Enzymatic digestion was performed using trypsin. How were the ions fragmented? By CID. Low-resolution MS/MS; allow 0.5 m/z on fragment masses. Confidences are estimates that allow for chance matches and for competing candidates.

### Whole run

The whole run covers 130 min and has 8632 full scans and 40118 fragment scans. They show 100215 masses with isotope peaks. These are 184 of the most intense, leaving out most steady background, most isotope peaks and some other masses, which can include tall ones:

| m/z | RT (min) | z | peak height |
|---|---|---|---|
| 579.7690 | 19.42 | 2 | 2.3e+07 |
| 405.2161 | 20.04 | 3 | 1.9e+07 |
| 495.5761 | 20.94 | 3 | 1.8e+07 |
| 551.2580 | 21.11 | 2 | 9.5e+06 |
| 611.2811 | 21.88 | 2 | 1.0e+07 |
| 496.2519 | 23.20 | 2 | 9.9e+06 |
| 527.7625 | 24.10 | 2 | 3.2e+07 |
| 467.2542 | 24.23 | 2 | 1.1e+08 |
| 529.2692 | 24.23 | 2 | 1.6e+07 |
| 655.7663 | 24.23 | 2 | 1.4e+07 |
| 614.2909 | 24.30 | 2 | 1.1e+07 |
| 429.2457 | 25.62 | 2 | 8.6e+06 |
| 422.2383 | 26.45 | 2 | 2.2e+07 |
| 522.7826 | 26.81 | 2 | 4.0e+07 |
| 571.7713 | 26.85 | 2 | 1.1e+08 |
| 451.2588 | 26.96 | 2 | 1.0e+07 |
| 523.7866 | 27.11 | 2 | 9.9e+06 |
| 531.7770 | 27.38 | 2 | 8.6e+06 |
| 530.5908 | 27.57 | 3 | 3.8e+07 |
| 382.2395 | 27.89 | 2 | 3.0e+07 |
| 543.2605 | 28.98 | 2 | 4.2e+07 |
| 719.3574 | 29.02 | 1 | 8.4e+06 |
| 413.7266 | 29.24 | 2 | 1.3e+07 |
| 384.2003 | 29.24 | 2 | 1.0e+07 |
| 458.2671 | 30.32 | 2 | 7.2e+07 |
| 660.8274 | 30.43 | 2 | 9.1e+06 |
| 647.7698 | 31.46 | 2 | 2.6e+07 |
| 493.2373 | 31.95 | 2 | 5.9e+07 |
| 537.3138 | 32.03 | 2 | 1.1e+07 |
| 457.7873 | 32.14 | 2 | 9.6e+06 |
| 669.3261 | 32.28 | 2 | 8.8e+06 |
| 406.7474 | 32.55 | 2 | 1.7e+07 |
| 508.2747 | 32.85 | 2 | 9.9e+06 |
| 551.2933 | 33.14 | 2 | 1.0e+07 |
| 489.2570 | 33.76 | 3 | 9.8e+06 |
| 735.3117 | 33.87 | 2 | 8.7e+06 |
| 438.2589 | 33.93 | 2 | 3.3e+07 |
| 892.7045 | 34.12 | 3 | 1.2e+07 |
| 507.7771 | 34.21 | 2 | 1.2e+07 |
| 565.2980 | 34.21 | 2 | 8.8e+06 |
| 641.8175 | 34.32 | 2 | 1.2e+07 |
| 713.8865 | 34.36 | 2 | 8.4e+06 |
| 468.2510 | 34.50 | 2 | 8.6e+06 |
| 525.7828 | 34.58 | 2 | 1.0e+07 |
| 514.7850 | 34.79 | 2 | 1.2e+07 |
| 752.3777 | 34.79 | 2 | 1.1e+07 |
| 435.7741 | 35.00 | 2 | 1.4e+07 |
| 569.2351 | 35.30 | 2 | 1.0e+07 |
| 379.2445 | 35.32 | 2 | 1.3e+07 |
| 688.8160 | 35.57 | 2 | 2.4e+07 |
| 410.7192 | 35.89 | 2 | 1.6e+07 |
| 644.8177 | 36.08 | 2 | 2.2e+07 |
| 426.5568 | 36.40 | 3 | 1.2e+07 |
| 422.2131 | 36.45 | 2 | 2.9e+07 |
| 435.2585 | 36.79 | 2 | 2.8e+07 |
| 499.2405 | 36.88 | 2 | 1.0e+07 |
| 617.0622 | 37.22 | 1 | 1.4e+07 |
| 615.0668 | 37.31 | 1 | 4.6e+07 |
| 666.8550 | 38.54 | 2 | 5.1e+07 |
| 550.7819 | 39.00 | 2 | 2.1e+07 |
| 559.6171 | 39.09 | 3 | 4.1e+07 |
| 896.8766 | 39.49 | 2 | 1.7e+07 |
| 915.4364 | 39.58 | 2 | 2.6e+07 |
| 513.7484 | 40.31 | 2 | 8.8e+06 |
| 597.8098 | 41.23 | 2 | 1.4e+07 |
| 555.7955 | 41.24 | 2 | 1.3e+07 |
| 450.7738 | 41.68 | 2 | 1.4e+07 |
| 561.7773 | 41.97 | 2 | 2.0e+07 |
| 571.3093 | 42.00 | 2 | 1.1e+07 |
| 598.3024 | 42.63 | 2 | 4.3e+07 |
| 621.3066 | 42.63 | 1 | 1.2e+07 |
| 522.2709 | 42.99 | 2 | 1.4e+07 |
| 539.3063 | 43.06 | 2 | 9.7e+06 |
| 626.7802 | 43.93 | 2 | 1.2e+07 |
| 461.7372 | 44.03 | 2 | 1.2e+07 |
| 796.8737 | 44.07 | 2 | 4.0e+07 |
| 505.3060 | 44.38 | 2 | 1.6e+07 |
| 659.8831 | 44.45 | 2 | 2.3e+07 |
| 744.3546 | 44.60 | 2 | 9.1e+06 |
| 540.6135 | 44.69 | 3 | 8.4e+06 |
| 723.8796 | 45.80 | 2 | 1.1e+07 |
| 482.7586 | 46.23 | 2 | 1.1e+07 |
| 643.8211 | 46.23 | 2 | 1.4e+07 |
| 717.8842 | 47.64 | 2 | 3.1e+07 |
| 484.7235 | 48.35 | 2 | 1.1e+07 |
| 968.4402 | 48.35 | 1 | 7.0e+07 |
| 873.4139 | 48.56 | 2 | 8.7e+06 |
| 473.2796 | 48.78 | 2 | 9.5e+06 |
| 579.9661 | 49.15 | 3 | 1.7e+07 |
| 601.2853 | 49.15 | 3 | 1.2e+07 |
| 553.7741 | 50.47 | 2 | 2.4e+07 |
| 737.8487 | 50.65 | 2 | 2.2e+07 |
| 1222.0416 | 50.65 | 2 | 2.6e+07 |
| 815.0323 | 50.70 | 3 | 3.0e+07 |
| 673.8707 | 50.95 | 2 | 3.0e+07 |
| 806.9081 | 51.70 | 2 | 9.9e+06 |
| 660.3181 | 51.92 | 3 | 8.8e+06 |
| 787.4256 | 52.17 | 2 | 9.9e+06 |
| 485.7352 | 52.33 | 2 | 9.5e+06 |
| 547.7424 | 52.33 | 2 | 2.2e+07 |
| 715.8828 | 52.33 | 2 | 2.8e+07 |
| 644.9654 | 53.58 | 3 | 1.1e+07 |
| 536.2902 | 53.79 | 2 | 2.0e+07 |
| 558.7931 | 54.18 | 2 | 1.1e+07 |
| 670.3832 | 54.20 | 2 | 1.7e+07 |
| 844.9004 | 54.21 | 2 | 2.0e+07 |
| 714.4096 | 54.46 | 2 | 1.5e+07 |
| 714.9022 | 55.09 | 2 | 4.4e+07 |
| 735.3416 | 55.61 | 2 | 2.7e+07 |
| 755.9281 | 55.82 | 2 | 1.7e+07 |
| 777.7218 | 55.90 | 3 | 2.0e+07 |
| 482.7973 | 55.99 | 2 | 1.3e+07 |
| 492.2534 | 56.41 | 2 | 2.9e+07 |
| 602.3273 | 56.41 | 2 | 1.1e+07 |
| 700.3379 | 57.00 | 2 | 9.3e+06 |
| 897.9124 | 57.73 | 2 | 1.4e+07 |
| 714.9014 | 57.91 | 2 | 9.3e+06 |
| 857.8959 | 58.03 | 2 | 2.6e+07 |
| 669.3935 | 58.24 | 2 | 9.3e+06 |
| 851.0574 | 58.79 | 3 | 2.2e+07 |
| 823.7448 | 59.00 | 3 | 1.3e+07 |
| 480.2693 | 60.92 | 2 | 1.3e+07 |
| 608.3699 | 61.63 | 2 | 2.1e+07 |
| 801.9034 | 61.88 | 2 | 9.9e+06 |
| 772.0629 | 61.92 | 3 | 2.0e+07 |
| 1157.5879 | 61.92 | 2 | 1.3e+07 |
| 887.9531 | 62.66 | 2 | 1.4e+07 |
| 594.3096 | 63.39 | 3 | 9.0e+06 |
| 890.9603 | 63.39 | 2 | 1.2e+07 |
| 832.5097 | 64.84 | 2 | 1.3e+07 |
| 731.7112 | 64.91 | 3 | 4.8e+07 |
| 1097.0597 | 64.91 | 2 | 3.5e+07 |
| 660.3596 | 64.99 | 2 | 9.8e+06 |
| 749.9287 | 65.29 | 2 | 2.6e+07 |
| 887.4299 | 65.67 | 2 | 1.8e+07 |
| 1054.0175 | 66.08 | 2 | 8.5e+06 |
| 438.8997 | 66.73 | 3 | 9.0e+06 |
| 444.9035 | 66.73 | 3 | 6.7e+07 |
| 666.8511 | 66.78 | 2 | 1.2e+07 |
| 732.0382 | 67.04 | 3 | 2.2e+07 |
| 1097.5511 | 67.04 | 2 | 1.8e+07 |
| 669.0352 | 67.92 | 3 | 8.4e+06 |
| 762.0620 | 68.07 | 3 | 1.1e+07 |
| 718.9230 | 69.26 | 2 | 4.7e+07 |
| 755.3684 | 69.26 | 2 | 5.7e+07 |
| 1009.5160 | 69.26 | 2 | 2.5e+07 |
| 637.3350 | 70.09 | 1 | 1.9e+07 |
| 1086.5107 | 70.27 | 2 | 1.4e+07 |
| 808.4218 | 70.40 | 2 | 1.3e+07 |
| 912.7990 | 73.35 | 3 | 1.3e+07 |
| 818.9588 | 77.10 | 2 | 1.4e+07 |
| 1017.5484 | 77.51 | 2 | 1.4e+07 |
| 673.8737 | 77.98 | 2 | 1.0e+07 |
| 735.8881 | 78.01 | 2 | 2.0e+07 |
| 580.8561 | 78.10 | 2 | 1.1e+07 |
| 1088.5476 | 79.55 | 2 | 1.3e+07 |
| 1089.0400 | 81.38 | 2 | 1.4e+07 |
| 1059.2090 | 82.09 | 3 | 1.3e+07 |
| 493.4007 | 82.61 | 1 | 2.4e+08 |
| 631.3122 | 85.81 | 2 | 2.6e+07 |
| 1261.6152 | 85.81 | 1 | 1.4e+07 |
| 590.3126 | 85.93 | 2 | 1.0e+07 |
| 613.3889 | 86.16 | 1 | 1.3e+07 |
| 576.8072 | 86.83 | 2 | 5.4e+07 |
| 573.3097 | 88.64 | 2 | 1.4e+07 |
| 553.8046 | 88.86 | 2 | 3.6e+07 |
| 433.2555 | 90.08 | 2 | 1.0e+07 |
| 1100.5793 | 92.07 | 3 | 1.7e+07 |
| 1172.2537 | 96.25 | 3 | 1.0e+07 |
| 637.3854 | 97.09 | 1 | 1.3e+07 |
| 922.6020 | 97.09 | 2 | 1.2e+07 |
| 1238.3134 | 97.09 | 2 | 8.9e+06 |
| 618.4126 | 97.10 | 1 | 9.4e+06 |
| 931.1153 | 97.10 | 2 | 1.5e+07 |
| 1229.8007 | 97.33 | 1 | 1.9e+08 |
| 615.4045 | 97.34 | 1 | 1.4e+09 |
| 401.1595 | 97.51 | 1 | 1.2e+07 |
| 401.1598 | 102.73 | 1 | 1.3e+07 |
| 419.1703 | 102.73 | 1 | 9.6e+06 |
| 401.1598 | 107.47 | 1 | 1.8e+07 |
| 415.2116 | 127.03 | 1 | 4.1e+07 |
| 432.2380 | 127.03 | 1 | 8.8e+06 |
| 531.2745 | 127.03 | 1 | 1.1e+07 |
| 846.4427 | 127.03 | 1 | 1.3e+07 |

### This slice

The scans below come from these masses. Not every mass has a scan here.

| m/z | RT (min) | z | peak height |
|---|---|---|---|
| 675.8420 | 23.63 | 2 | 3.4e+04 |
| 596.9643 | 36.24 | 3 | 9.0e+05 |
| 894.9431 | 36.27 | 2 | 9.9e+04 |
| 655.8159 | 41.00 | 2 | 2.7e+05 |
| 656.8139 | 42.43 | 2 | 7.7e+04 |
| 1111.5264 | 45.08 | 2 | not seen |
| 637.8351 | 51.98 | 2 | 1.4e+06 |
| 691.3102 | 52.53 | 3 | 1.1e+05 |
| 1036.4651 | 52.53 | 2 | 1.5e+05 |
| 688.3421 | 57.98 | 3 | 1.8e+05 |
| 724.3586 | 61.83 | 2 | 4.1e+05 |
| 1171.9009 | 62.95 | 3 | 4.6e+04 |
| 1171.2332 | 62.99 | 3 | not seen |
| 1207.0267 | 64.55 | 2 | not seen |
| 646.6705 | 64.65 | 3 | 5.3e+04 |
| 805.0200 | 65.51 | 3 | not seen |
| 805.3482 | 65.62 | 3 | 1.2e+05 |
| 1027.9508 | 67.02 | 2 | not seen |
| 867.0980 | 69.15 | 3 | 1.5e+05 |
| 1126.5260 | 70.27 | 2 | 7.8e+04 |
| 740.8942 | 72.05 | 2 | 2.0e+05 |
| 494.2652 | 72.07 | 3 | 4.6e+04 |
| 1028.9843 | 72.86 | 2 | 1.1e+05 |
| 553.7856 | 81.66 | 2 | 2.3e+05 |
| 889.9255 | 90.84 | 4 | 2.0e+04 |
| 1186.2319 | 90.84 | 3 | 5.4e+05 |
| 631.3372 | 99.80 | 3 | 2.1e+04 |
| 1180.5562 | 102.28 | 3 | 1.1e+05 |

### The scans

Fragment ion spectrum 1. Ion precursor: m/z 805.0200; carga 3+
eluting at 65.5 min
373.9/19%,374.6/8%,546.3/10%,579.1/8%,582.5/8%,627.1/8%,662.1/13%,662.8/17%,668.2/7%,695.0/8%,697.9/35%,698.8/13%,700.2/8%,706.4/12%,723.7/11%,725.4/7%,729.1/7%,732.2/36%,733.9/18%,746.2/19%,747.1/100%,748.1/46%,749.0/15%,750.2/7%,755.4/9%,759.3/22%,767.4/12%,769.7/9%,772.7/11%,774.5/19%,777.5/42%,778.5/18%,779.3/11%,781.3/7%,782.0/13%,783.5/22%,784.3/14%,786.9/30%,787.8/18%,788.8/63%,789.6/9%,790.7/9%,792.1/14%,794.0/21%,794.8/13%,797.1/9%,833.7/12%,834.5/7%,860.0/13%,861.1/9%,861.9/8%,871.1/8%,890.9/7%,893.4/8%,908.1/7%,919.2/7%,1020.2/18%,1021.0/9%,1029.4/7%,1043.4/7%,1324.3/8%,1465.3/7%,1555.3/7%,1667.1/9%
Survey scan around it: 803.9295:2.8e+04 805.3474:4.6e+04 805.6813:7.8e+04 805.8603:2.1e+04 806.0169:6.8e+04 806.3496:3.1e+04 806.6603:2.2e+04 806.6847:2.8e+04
Peak labels: 746.2 (y6+), 627.1 (b11++), 662.1 (b12++), 697.9 (b13++), 777.5 (b14++), 729.1 (y6-NH3+), 579.1 (b6-H2O+)
Likeliest peptide: LGEPAETYEDFAAC(cam)LPANEC(cam)R
Estimated probability: 60%

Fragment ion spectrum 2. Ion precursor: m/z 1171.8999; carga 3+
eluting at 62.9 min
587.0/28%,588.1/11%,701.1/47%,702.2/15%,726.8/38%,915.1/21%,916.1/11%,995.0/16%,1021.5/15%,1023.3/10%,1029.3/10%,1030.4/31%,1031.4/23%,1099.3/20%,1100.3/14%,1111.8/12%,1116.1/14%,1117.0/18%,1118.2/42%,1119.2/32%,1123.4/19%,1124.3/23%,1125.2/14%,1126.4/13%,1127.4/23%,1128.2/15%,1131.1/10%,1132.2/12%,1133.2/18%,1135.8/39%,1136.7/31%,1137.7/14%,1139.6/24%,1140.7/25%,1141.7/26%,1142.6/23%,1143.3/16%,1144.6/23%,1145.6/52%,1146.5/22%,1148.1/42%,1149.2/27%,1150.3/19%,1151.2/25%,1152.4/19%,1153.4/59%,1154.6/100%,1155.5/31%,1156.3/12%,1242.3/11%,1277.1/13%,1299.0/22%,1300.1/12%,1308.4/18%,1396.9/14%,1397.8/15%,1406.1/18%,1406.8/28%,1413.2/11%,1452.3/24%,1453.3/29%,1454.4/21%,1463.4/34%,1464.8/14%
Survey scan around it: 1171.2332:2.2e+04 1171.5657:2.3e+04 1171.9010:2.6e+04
Peak labels: 587.0 (y5+), 701.1 (y6+), 1099.3 (y10+), 726.8 (y13++), 1118.2 (y22++), 1308.4 (y25++), 1413.2 (y27++), 995.0 (b20++), 1030.4 (b21++), 1242.3 (b25++), 1406.1 (b28++), 1463.4 (b29++), 1021.5 (b21-H2O++), 1299.0 (b26++ or y25-H2O++), 588.1 (y5+ isotope), 702.2 (y6+ isotope), 1100.3 (y10+ isotope)
Likeliest peptide: KADEN(deam)GAPITYDPSLTDGAAAPQQALTLNPEDAR isolated at M+2
Estimated probability: 55%

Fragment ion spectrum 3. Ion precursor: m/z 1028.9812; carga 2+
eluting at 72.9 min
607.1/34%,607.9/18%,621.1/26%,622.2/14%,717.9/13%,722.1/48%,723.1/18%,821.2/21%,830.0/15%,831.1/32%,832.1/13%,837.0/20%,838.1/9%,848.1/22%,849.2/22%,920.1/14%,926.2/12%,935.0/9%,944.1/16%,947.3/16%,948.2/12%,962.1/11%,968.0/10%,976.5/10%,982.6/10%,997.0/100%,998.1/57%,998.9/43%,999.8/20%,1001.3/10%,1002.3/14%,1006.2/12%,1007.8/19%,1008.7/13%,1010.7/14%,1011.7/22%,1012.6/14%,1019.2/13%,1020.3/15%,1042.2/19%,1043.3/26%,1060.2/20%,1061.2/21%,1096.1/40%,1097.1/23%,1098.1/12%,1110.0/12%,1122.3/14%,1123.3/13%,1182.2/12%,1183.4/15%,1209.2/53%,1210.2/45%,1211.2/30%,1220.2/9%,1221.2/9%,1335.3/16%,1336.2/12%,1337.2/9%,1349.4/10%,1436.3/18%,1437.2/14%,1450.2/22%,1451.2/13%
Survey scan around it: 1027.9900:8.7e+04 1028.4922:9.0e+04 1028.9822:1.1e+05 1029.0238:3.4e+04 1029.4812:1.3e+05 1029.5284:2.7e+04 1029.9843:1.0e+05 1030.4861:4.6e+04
Peak labels: 607.1 (y5+), 722.1 (y6+), 837.0 (y7+), 997.0 (y8+), 1110.0 (y9+), 1209.2 (y10+), 1436.3 (y12+), 621.1 (b6+), 848.1 (b8+), 947.3 (b9+), 1060.2 (b10+), 1220.2 (b11+), 1335.3 (b12+), 1450.2 (b13+), 717.9 (b7-NH3+), 830.0 (b8-H2O+), 831.1 (b8-NH3+), 1042.2 (b10-H2O+), 1043.3 (b10-NH3+), 607.9 (y5+ isotope), 723.1 (y6+ isotope), 832.1 (b8-NH3+ isotope), 838.1 (y7+ isotope), 998.1 (y8+ isotope), 1210.2 (y10+ isotope), 1336.2 (b12+ isotope), 1437.2 (y12+ isotope), 1451.2 (b13+ isotope)
Likeliest peptide: SGTLFDNIVIC(cam)DDPEYAK
Estimated probability: 90%

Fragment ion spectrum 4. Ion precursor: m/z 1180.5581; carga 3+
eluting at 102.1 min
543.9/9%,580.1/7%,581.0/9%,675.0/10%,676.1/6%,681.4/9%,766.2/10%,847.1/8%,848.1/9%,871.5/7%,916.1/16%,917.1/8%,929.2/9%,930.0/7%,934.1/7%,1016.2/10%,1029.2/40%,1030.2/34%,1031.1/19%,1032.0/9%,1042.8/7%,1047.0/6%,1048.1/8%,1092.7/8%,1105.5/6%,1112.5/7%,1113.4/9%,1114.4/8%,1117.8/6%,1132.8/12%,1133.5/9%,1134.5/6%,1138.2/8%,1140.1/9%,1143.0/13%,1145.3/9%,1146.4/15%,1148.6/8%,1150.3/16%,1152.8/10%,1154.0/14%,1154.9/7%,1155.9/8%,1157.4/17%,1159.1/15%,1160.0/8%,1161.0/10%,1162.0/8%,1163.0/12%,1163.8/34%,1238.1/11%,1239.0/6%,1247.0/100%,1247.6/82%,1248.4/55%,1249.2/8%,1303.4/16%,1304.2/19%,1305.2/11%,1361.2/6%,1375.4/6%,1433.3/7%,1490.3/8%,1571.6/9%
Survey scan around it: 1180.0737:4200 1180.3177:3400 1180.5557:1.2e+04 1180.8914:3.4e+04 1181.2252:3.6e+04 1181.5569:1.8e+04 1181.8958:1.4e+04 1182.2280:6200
Peak labels: 681.4 (y13++), 871.5 (y17++), 929.2 (y18++), 1112.5 (y21++), 1247.0 (y24++), 1433.3 (y28++), 1571.6 (y30++), 1238.1 (y24-H2O++)
Likeliest peptide: (pyro)-QSLSYLDGSLPGDYGFDPLGLSDPEGTGGFIEPR
Estimated probability: 90%

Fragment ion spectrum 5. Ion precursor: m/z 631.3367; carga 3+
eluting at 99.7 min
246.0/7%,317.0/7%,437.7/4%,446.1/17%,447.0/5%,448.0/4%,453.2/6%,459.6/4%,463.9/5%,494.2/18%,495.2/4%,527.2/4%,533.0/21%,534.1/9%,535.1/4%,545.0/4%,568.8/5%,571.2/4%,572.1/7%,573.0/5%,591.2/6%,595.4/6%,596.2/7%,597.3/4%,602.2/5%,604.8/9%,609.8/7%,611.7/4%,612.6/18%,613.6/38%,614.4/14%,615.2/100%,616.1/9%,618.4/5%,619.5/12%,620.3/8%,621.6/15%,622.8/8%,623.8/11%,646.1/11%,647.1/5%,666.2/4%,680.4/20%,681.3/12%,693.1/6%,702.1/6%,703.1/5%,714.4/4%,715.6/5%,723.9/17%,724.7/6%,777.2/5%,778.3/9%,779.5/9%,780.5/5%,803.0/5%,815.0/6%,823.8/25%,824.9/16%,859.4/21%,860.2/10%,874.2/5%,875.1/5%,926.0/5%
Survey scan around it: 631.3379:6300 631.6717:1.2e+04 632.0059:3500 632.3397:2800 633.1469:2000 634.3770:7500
Peak labels: 595.4 (y11++), 823.8 (b17++), 859.4 (b18++), 779.5 (b16-H2O++)
Likeliest peptide: AALSAMASVTEILSVMAAR
Estimated probability: 50%

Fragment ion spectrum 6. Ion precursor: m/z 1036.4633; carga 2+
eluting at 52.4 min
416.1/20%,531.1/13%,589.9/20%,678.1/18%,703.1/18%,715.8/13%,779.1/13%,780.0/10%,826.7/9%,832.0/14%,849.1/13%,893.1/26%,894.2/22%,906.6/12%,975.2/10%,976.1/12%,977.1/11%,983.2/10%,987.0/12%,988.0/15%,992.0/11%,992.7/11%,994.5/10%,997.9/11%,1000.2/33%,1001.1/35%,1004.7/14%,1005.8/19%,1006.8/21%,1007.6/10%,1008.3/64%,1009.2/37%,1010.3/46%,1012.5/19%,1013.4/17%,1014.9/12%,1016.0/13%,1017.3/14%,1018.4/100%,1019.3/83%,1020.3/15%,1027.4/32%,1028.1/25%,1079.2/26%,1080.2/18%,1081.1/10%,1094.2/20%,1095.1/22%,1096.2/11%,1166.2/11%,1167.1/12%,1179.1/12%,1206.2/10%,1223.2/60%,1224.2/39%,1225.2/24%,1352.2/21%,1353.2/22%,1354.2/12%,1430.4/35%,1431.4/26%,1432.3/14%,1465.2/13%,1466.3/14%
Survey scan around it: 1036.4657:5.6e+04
Peak labels: 416.1 (y3+), 531.1 (y4+), 678.1 (y5+), 779.1 (y6+), 893.1 (y7+), 1008.3 (y8+), 1079.2 (y9+), 1166.2 (y10+), 1223.2 (y11+), 1352.2 (y12+), 849.1 (b7+), 1179.1 (b11+), 589.9 (b5-NH3+), 703.1 (b6-NH3+), 832.0 (b7-NH3+), 975.2 (b9-H2O+), 976.1 (b9-NH3+), 1027.4 (parent-H2O++), 1009.2 (y8+ isotope), 1080.2 (y9+ isotope), 1224.2 (y11+ isotope), 1353.2 (y12+ isotope)
Likeliest peptide: QYEGELEGSADNTFDLQR
Estimated probability: 99%

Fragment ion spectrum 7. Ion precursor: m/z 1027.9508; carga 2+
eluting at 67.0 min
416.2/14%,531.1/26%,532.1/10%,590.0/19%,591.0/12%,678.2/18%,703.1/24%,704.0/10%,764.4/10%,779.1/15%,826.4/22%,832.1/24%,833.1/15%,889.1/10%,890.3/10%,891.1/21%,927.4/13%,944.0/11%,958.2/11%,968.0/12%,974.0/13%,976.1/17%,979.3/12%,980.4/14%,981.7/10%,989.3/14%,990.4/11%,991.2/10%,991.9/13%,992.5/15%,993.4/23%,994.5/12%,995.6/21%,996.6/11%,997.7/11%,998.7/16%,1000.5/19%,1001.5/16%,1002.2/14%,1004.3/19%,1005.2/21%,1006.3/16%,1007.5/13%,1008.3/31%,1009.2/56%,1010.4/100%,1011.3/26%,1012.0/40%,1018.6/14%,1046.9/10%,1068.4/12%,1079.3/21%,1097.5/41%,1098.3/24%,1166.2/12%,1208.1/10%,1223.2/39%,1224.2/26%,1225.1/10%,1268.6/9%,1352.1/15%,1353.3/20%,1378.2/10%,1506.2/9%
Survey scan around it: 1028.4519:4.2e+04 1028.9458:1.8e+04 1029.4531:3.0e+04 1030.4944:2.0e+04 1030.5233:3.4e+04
Against scan 6, this peptide measures about 17.02 Da lighter. Recurring here: that scan's y3+, y4+, y5+, y6+, y8+, y9+, y10+ and y11+. Shifted by that mass: scan 6's b7+ to 832.1.
Peak labels: 416.2 (y3+), 531.1 (y4+), 678.2 (y5+), 779.1 (y6+), 1008.3 (y8+), 1079.3 (y9+), 1166.2 (y10+), 1223.2 (y11+), 826.4 (y15++), 590.0 (b5+), 703.1 (b6+), 832.1 (b7+), 889.1 (b8+), 976.1 (b9+), 958.2 (b9-H2O+), 1018.6 (parent-H2O++), 532.1 (y4+ isotope), 704.0 (b6+ isotope), 833.1 (b7+ isotope), 1224.2 (y11+ isotope)
Likeliest peptide: (pyro)-QYEGELEGSADNTFDLQR
Estimated probability: 99%

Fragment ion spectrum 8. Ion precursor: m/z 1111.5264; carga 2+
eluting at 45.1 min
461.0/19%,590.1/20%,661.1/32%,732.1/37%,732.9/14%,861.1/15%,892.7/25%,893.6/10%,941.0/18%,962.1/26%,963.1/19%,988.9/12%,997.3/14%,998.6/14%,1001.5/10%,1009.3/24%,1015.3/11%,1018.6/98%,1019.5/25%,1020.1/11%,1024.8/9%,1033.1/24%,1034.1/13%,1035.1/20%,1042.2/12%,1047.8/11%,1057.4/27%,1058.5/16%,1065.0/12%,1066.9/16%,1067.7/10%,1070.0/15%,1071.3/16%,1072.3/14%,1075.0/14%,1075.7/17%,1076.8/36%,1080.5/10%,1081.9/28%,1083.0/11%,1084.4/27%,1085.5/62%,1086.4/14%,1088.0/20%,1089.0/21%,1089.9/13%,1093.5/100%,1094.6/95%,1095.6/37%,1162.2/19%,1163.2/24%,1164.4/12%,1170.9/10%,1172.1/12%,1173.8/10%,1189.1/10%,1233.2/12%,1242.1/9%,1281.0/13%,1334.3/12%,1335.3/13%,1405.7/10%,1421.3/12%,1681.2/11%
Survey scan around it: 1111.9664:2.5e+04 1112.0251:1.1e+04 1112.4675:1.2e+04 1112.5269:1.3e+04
Peak labels: 461.0 (y4+), 590.1 (y5+), 661.1 (y6+), 732.1 (y7+), 861.1 (y8+), 962.1 (y9+), 1033.1 (y10+), 1162.2 (y11+), 1233.2 (y12+), 1334.3 (y13+), 1421.3 (y14+), 941.0 (y19++), 997.3 (y20++), 1189.1 (b12+), 1015.3 (y10-H2O+), 1042.2 (b11-H2O+), 732.9 (y7+ isotope), 963.1 (y9+ isotope), 1034.1 (y10+ isotope)
Likeliest peptide: EVLVTDGSSTAEATEAAEATNR
Estimated probability: 99%

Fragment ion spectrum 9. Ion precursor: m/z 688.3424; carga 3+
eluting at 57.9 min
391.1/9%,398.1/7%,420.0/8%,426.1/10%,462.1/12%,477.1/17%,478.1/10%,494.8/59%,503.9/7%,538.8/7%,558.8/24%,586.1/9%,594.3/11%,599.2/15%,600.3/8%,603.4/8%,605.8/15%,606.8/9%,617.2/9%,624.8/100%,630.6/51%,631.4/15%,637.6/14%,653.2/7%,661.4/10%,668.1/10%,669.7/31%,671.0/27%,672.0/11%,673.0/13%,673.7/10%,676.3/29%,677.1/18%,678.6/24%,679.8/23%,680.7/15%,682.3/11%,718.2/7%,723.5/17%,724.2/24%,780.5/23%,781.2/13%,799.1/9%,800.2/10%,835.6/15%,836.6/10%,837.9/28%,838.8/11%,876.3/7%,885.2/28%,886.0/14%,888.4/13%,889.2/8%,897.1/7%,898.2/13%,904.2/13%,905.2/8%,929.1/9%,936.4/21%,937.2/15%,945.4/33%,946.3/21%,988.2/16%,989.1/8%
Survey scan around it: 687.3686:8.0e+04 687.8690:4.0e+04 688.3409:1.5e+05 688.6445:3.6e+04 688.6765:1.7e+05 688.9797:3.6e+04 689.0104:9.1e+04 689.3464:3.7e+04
Peak labels: 494.8 (y8++), 558.8 (y9++), 594.3 (y10++), 780.5 (y14++), 837.9 (y15++), 888.4 (y16++), 630.6 (y17+++), 617.2 (b5+), 718.2 (b6+), 876.3 (b8+), 599.2 (y5+ or b5-H2O+), 945.4 (y17++ or b17++)
Likeliest peptide: (ac)-MNTDITASAKPEYPVIDR
Estimated probability: 99%

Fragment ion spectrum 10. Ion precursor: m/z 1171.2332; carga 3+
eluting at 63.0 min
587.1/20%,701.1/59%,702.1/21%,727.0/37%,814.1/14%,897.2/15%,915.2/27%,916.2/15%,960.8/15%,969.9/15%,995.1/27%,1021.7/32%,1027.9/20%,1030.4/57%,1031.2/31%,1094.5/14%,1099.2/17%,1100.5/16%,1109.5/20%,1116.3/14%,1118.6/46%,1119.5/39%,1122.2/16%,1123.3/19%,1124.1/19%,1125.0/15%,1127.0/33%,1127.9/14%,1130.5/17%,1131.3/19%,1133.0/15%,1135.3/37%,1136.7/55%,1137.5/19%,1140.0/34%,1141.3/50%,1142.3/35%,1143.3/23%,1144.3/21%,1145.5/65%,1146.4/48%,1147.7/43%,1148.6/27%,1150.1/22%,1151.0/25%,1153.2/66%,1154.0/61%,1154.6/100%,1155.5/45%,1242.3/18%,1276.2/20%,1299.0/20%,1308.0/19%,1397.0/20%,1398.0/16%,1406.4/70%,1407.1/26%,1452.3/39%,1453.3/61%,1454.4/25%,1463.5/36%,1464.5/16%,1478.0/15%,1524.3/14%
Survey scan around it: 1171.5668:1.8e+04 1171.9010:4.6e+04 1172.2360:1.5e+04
Peak labels: 587.1 (y5+), 701.1 (y6+), 727.0 (y13++), 969.9 (y19++), 1118.6 (y22++), 1308.0 (y25++), 995.1 (b20++), 1030.4 (b21++), 1406.4 (b28++), 1463.5 (b29++), 1299.0 (b26++ or y25-H2O++), 702.1 (y6+ isotope)
Likeliest peptide: KADEN(deam)GAPITYDPSLTDGAAAPQQALTLNPEDAR
Estimated probability: 75%

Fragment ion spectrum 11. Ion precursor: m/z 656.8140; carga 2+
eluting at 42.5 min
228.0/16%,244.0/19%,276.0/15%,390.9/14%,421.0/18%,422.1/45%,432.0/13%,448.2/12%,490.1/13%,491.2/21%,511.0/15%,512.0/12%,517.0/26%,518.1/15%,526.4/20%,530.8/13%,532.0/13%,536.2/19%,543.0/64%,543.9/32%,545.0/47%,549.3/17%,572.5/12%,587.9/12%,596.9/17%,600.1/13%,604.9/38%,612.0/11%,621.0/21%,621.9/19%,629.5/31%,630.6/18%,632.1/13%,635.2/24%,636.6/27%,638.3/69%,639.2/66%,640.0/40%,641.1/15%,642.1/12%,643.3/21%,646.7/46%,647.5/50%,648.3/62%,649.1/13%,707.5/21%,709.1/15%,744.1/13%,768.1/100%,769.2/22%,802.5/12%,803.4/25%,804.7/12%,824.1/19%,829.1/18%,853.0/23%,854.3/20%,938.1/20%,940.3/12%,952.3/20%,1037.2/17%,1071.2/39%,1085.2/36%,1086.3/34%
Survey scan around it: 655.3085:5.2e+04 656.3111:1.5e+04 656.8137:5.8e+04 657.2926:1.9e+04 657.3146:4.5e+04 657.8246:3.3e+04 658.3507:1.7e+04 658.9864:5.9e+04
Peak labels: 276.0 (y2+), 390.9 (y3+), 490.1 (y4+), 604.9 (y5+), 768.1 (y6+), 938.1 (y8+), 1085.2 (y9+), 543.0 (y9++), 228.0 (b2+), 432.0 (b4+), 545.0 (b5+), 1037.2 (b9+), 647.5 (parent-H2O++), 769.2 (y6+ isotope)
Likeliest peptide: NIM(ox)GIYDVDTR
Estimated probability: 99%

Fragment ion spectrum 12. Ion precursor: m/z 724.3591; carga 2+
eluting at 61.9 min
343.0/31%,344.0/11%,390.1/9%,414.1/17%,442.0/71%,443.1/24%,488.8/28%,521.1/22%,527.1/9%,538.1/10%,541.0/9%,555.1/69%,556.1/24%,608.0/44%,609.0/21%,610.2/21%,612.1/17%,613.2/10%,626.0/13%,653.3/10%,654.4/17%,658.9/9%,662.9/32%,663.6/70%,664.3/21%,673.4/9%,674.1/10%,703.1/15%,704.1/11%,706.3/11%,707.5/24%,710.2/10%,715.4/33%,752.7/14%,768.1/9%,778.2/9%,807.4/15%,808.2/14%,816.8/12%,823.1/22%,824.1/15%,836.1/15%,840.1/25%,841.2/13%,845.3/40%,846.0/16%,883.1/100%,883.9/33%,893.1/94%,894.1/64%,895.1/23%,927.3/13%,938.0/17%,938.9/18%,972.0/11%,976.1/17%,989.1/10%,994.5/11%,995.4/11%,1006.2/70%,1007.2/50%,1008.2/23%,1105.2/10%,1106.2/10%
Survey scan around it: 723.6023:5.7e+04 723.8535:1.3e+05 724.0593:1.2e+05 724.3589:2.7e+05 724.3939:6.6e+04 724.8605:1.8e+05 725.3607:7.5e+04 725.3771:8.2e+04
Peak labels: 390.1 (y3+), 521.1 (y4+), 608.0 (y5+), 836.1 (y7+), 893.1 (y8+), 1006.2 (y9+), 610.2 (y11++), 343.0 (b3+), 442.0 (b4+), 555.1 (b5+), 612.1 (b6+), 927.3 (b9+), 703.1 (y6-H2O+), 538.1 (b5-NH3+), 710.2 (b7-NH3+), 414.1 (a4+), 527.1 (a5+), 715.4 (parent-H2O++), 443.1 (b4+ isotope), 556.1 (b5+ isotope), 609.0 (y5+ isotope), 894.1 (y8+ isotope), 1007.2 (y9+ isotope)
Likeliest peptide: DLNVIGDISMQDK
Estimated probability: 99%

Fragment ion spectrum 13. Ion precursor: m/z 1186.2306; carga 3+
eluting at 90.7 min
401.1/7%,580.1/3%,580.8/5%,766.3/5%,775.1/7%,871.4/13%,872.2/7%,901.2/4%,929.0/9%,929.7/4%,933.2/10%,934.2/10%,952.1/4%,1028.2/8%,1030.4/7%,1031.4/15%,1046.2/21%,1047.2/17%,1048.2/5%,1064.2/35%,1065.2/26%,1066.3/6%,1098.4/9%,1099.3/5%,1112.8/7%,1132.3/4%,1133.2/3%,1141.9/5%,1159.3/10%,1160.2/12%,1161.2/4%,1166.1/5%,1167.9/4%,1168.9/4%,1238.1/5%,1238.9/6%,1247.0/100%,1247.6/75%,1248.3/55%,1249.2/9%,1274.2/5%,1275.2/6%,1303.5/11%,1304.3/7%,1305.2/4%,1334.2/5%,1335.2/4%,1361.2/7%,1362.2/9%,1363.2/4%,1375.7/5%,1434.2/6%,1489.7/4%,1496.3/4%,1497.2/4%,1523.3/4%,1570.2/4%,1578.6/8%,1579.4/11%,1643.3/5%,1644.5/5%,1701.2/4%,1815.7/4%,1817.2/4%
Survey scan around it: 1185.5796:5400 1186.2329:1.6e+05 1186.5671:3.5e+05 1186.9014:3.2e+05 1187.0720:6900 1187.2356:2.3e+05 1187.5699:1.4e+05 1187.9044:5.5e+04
Compared with scan 4, this peptide measures about 17.02 Da heavier. Recurring here: scan 4's y17++, y18++ and y24++.
Peak labels: 401.1 (y3+), 775.1 (y7+), 933.2 (y9+), 1159.3 (y11+), 580.1 (y11++), 1274.2 (y12+), 1361.2 (y13+), 766.3 (y15++), 871.4 (y17++), 929.0 (y18++), 1031.4 (y20++), 1247.0 (y24++), 1375.7 (y27++), 1489.7 (y29++), 1064.2 (b10+), 1815.7 (b17+), 1098.4 (b21++), 1141.9 (b22++), 1248.3 (b24++), 1578.6 (b31++), 1643.3 (b32++), 1046.2 (b10-H2O+), 1303.5 (y25++ or b25-H2O++), 1047.2 (b10-H2O+ isotope), 1065.2 (b10+ isotope)
Likeliest peptide: QSLSYLDGSLPGDYGFDPLGLSDPEGTGGFIEPR
Estimated probability: 99%

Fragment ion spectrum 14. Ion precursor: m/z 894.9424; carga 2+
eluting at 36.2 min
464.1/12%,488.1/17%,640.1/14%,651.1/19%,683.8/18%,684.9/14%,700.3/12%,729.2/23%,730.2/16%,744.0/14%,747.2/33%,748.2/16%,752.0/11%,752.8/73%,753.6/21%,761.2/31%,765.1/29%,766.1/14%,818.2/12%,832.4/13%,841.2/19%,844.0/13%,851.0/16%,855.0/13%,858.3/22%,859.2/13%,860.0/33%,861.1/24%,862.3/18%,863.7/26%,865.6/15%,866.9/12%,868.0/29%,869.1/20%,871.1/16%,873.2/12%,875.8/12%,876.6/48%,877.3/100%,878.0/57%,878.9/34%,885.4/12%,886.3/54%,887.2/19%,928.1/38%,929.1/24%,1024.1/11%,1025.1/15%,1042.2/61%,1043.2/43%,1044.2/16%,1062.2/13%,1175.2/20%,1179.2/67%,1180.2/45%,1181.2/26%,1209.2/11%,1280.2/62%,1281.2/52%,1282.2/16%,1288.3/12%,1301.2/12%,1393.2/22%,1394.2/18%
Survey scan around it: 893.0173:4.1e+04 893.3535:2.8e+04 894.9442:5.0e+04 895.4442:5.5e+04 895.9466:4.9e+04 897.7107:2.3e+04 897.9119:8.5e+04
Peak labels: 488.1 (y5+), 651.1 (y6+), 765.1 (y7+), 928.1 (y8+), 1042.2 (y9+), 1179.2 (y10+), 1280.2 (y11+), 1393.2 (y12+), 761.2 (y13++), 747.2 (b7+), 1301.2 (b11+), 1025.1 (y9-NH3+), 729.2 (b7-H2O+), 1024.1 (b9+ or y9-H2O+), 748.2 (b7+ isotope), 766.1 (y7+ isotope), 929.1 (y8+ isotope), 1043.2 (y9+ isotope), 1180.2 (y10+ isotope), 1281.2 (y11+ isotope), 1394.2 (y12+ isotope)
Likeliest peptide: GPIQLTHNYNYGQAGR
Estimated probability: 99%

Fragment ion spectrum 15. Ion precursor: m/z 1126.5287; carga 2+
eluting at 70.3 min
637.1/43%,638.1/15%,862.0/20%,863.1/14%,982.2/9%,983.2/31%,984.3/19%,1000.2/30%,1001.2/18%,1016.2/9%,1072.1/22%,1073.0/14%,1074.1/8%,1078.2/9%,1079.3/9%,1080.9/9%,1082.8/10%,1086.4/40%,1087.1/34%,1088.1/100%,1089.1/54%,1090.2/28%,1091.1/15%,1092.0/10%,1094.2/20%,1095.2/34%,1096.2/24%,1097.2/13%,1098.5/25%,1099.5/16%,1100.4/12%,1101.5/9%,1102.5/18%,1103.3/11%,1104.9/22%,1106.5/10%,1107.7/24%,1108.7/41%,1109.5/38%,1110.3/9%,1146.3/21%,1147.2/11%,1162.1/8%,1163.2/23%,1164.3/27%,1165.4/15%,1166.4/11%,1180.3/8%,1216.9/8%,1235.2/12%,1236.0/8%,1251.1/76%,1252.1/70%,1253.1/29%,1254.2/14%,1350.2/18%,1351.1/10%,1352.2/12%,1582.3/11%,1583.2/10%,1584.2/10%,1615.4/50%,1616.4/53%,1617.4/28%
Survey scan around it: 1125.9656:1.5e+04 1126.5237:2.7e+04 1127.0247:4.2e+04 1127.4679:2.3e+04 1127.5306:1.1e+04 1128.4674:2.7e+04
Peak labels: nothing assigned
Likeliest peptide: no reliable match

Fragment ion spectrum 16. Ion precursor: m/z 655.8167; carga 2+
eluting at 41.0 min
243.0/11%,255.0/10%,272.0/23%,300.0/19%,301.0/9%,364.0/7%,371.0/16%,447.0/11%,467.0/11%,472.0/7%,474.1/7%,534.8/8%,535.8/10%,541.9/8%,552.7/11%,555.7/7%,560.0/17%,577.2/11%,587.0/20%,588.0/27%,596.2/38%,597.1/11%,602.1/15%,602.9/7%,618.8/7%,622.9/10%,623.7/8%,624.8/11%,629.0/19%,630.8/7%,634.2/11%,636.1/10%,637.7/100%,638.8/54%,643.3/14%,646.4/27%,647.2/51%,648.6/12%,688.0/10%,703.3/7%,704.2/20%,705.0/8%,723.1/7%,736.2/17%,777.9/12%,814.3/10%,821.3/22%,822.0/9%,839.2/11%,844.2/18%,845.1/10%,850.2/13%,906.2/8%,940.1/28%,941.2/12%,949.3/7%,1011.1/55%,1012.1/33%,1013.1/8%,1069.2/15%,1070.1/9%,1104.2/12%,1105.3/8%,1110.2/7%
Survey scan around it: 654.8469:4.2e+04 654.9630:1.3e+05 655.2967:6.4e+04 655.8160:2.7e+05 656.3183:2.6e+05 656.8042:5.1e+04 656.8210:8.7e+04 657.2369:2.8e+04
Peak labels: 467.0 (y4+), 596.2 (y5+), 839.2 (y7+), 940.1 (y8+), 1011.1 (y9+), 300.0 (b2+), 371.0 (b3+), 472.0 (b4+), 587.0 (b5+), 844.2 (b7+), 1104.2 (b9+), 272.0 (a2+), 597.1 (y5+ isotope), 845.1 (b7+ isotope), 1012.1 (y9+ isotope), 1105.3 (b9+ isotope)
Likeliest peptide: WLATDKEPYST
Estimated probability: 99%

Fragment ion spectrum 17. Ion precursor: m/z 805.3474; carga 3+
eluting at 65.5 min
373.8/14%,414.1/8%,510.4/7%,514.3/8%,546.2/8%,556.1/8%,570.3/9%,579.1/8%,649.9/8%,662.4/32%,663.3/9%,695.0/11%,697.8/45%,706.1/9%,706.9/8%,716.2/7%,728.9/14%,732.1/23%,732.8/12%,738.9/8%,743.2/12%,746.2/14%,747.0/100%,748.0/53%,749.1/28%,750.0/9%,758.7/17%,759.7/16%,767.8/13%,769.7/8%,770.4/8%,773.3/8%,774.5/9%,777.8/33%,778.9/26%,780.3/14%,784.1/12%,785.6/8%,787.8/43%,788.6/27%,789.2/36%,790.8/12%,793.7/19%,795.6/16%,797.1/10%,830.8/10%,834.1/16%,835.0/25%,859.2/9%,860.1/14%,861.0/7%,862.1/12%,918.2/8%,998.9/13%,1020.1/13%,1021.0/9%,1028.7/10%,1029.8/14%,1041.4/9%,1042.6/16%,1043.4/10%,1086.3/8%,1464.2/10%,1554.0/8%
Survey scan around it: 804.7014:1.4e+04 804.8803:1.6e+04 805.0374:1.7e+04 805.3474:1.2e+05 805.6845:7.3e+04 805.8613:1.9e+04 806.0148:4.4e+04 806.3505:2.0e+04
Peak labels: 579.1 (y4+), 747.0 (y6+), 546.2 (y9++), 859.2 (y14++), 662.4 (b12++), 697.8 (b13++), 918.2 (b17++), 777.8 (b14++ or y13++), 748.0 (y6+ isotope)
Likeliest peptide: LGEPAETYEDFAAC(cam)LPAN(deam)EC(cam)R
Estimated probability: 85%

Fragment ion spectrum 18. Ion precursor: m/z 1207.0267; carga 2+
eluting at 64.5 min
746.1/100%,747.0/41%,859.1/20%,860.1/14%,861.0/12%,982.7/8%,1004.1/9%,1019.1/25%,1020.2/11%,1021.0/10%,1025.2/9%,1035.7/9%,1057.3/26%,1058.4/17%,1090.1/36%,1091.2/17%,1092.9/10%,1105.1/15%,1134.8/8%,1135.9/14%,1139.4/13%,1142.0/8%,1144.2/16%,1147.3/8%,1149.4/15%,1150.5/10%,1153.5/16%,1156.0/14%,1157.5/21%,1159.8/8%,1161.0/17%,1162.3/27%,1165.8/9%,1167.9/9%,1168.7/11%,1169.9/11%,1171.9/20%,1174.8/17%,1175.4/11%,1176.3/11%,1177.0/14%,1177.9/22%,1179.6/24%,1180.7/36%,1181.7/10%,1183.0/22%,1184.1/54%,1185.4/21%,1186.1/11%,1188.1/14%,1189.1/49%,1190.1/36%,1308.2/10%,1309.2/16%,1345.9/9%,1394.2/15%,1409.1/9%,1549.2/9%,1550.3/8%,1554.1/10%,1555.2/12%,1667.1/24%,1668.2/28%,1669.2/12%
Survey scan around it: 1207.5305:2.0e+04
Peak labels: 746.1 (y6+), 859.1 (y7+), 1019.1 (y8+), 1090.1 (y9+), 1308.2 (y11+), 1057.3 (y18++), 1105.1 (b10+), 1394.2 (b13+), 1144.2 (y10-NH3+), 747.0 (y6+ isotope), 860.1 (y7+ isotope), 1020.2 (y8+ isotope), 1091.2 (y9+ isotope)
Likeliest peptide: LGEPAETYEDFAAC(cam)LPANEC(cam)R
Estimated probability: 90%

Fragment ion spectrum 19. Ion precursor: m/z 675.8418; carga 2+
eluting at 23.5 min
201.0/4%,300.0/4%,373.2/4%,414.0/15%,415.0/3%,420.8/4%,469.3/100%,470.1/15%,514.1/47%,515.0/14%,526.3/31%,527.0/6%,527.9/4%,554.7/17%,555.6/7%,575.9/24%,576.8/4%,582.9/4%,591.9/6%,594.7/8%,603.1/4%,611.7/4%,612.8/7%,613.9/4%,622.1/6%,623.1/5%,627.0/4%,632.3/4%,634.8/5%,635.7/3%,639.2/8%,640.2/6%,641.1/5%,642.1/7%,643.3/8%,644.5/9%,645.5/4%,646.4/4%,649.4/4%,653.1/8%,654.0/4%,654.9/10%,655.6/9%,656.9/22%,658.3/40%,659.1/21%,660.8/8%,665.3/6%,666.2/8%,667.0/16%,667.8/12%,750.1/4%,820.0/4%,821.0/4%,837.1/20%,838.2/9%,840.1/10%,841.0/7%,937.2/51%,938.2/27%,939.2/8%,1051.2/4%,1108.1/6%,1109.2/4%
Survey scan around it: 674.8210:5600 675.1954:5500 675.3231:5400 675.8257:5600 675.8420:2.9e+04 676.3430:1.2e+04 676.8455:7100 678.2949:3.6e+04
Peak labels: 514.1 (y4+), 642.1 (y5+), 840.1 (y7+), 937.2 (y8+), 469.3 (y8++), 1051.2 (y9+), 526.3 (y9++), 575.9 (y10++), 201.0 (b2+), 300.0 (b3+), 414.0 (b4+), 837.1 (b8+), 415.0 (b4+ isotope), 515.0 (y4+ isotope), 838.2 (b8+ isotope), 841.0 (y7+ isotope), 938.2 (y8+ isotope)
Likeliest peptide: AEVNPPTQPQNR
Estimated probability: 99%

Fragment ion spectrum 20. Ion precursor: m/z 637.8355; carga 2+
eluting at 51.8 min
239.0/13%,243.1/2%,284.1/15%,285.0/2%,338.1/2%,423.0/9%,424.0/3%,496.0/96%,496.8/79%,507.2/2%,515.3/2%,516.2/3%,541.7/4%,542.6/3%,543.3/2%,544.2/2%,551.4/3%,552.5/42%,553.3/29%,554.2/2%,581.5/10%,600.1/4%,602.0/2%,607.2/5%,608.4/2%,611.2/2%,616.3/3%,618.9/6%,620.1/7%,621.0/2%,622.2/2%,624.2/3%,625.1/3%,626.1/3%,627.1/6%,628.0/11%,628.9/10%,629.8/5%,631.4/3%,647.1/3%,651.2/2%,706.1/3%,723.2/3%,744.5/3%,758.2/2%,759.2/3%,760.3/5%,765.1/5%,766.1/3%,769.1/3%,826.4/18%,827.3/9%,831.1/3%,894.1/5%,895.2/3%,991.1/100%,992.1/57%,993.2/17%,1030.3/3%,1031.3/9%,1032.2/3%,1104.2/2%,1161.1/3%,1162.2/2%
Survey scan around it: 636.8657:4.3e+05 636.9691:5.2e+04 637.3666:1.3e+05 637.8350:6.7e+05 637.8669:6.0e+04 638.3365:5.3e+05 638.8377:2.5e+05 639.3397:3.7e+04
Peak labels: 423.0 (y3+), 651.2 (y5+), 765.1 (y6+), 894.1 (y7+), 991.1 (y8+), 496.0 (y8++), 1104.2 (y9+), 552.5 (y9++), 581.5 (y10++), 284.1 (b3+), 624.2 (b6+), 723.2 (b7+), 706.1 (b7-NH3+), 424.0 (y3+ isotope), 766.1 (y6+ isotope), 895.2 (y7+ isotope), 992.1 (y8+ isotope)
Likeliest peptide: IGLPENVEFEK
Estimated probability: 99%

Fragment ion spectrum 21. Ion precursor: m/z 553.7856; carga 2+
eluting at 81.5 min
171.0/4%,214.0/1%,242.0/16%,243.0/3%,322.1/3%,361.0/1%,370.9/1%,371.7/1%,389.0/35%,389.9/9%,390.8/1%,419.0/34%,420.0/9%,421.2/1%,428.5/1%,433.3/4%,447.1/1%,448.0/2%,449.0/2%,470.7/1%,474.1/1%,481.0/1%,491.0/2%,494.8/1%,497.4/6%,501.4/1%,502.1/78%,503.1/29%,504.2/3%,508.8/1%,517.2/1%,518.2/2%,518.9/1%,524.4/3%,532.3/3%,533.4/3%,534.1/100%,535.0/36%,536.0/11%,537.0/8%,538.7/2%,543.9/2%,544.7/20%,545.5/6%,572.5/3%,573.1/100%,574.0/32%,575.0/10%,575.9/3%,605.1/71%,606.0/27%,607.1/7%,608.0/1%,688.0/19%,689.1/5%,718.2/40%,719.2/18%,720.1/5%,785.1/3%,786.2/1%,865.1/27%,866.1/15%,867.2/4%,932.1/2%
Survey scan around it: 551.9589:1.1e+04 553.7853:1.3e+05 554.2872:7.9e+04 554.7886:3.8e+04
Peak labels: 322.1 (y2+), 419.0 (y3+), 534.1 (y4+), 605.1 (y5+), 718.2 (y6+), 865.1 (y7+), 171.0 (b2+), 242.0 (b3+), 389.0 (b4+), 502.1 (b5+), 573.1 (b6+), 785.1 (b8+), 544.7 (parent-H2O++), 389.9 (b4+ isotope), 420.0 (y3+ isotope), 503.1 (b5+ isotope), 535.0 (y4+ isotope), 574.0 (b6+ isotope), 606.0 (y5+ isotope), 719.2 (y6+ isotope), 786.2 (b8+ isotope), 866.1 (y7+ isotope)
Likeliest peptide: (ac)-AGAFLADPFR
Estimated probability: 99%

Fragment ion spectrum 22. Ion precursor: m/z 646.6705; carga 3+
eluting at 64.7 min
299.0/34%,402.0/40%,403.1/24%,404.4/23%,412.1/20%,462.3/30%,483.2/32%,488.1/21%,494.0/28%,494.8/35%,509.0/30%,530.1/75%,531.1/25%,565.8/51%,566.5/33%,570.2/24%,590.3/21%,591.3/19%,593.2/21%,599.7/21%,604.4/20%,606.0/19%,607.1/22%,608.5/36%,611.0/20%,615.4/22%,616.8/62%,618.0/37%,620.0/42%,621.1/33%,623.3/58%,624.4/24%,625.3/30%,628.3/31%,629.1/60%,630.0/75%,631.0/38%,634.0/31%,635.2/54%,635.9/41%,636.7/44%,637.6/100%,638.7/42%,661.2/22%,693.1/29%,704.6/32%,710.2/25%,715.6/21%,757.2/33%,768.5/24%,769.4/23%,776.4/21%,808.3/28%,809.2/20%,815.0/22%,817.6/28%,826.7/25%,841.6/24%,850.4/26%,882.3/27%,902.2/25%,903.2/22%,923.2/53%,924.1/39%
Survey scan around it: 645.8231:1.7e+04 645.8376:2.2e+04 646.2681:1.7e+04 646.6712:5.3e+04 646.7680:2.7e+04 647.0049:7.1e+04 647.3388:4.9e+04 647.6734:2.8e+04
Peak labels: 402.0 (y3+), 530.1 (y4+), 693.1 (y5+), 808.3 (y6+), 923.2 (y7+), 661.2 (y11++), 488.1 (b4+), 902.2 (b8+), 565.8 (b10++), 623.3 (b11++), 704.6 (b12++), 882.3 (b15++), 531.1 (y4+ isotope), 924.1 (y7+ isotope)
Likeliest peptide: FKVIEGDLLDDYQNLR
Estimated probability: 99%

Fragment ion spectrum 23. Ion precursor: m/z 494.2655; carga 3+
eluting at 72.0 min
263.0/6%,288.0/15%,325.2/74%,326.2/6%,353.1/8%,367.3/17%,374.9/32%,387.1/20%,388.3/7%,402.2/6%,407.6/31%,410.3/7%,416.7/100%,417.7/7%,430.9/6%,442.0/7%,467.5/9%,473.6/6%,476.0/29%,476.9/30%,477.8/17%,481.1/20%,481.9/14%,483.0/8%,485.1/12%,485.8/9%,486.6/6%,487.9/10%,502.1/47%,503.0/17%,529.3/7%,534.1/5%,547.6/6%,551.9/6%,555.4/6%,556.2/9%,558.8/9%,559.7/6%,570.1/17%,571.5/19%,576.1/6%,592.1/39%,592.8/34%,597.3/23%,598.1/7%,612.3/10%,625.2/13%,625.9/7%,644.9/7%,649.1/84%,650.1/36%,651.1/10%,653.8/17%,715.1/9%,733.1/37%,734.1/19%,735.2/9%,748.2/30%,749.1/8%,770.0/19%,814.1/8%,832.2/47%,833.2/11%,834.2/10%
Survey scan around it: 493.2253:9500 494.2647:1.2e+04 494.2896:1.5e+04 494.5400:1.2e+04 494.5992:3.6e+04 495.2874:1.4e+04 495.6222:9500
Peak labels: 288.0 (y2+), 387.1 (y3+), 502.1 (y4+), 649.1 (y5+), 325.2 (y5++), 748.2 (y6+), 374.9 (y6++), 612.3 (y10++), 570.1 (b5+), 733.1 (b6+), 367.3 (b6++), 832.2 (b7+), 416.7 (b7++), 597.3 (b10++), 653.8 (b11++), 485.1 (y4-NH3+), 715.1 (b6-H2O+), 407.6 (b7-H2O++), 481.1 (b4-H2O+ or b8-H2O++), 388.3 (y3+ isotope), 503.0 (y4+ isotope), 650.1 (y5+ isotope), 734.1 (b6+ isotope), 749.1 (y6+ isotope), 833.2 (b7+ isotope)
Likeliest peptide: EQIQAYVFDVIR
Estimated probability: 99%

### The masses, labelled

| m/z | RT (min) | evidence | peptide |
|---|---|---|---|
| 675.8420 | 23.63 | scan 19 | AEVNPPTQPQNR |
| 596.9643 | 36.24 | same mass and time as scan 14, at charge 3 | GPIQLTHNYNYGQAGR |
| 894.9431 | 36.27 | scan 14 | GPIQLTHNYNYGQAGR |
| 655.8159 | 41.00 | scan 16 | WLATDKEPYST |
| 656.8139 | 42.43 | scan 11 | NIM(ox)GIYDVDTR |
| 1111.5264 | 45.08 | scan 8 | EVLVTDGSSTAEATEAAEATNR |
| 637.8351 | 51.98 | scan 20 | IGLPENVEFEK |
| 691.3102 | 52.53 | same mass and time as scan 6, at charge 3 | QYEGELEGSADNTFDLQR |
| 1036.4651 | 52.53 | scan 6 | QYEGELEGSADNTFDLQR |
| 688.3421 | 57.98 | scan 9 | (ac)-MNTDITASAKPEYPVIDR |
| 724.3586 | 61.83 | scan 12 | DLNVIGDISMQDK |
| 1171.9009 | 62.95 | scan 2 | KADEN(deam)GAPITYDPSLTDGAAAPQQALTLNPEDAR isolated at M+2 (uncertain) |
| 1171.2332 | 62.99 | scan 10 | KADEN(deam)GAPITYDPSLTDGAAAPQQALTLNPEDAR (uncertain) |
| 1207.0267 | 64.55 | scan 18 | LGEPAETYEDFAAC(cam)LPANEC(cam)R |
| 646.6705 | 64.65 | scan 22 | FKVIEGDLLDDYQNLR |
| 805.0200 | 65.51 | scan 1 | LGEPAETYEDFAAC(cam)LPANEC(cam)R (uncertain) |
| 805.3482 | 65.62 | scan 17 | LGEPAETYEDFAAC(cam)LPAN(deam)EC(cam)R |
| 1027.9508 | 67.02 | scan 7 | (pyro)-QYEGELEGSADNTFDLQR |
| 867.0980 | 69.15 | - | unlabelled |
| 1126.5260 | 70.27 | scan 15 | unlabelled |
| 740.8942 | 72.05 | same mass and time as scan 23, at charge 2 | EQIQAYVFDVIR |
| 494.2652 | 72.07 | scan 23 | EQIQAYVFDVIR |
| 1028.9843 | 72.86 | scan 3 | SGTLFDNIVIC(cam)DDPEYAK |
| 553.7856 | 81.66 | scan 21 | (ac)-AGAFLADPFR |
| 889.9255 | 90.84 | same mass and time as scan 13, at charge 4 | QSLSYLDGSLPGDYGFDPLGLSDPEGTGGFIEPR |
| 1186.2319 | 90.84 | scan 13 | QSLSYLDGSLPGDYGFDPLGLSDPEGTGGFIEPR |
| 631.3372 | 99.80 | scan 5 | AALSAMASVTEILSVMAAR (uncertain) |
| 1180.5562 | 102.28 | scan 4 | (pyro)-QSLSYLDGSLPGDYGFDPLGLSDPEGTGGFIEPR |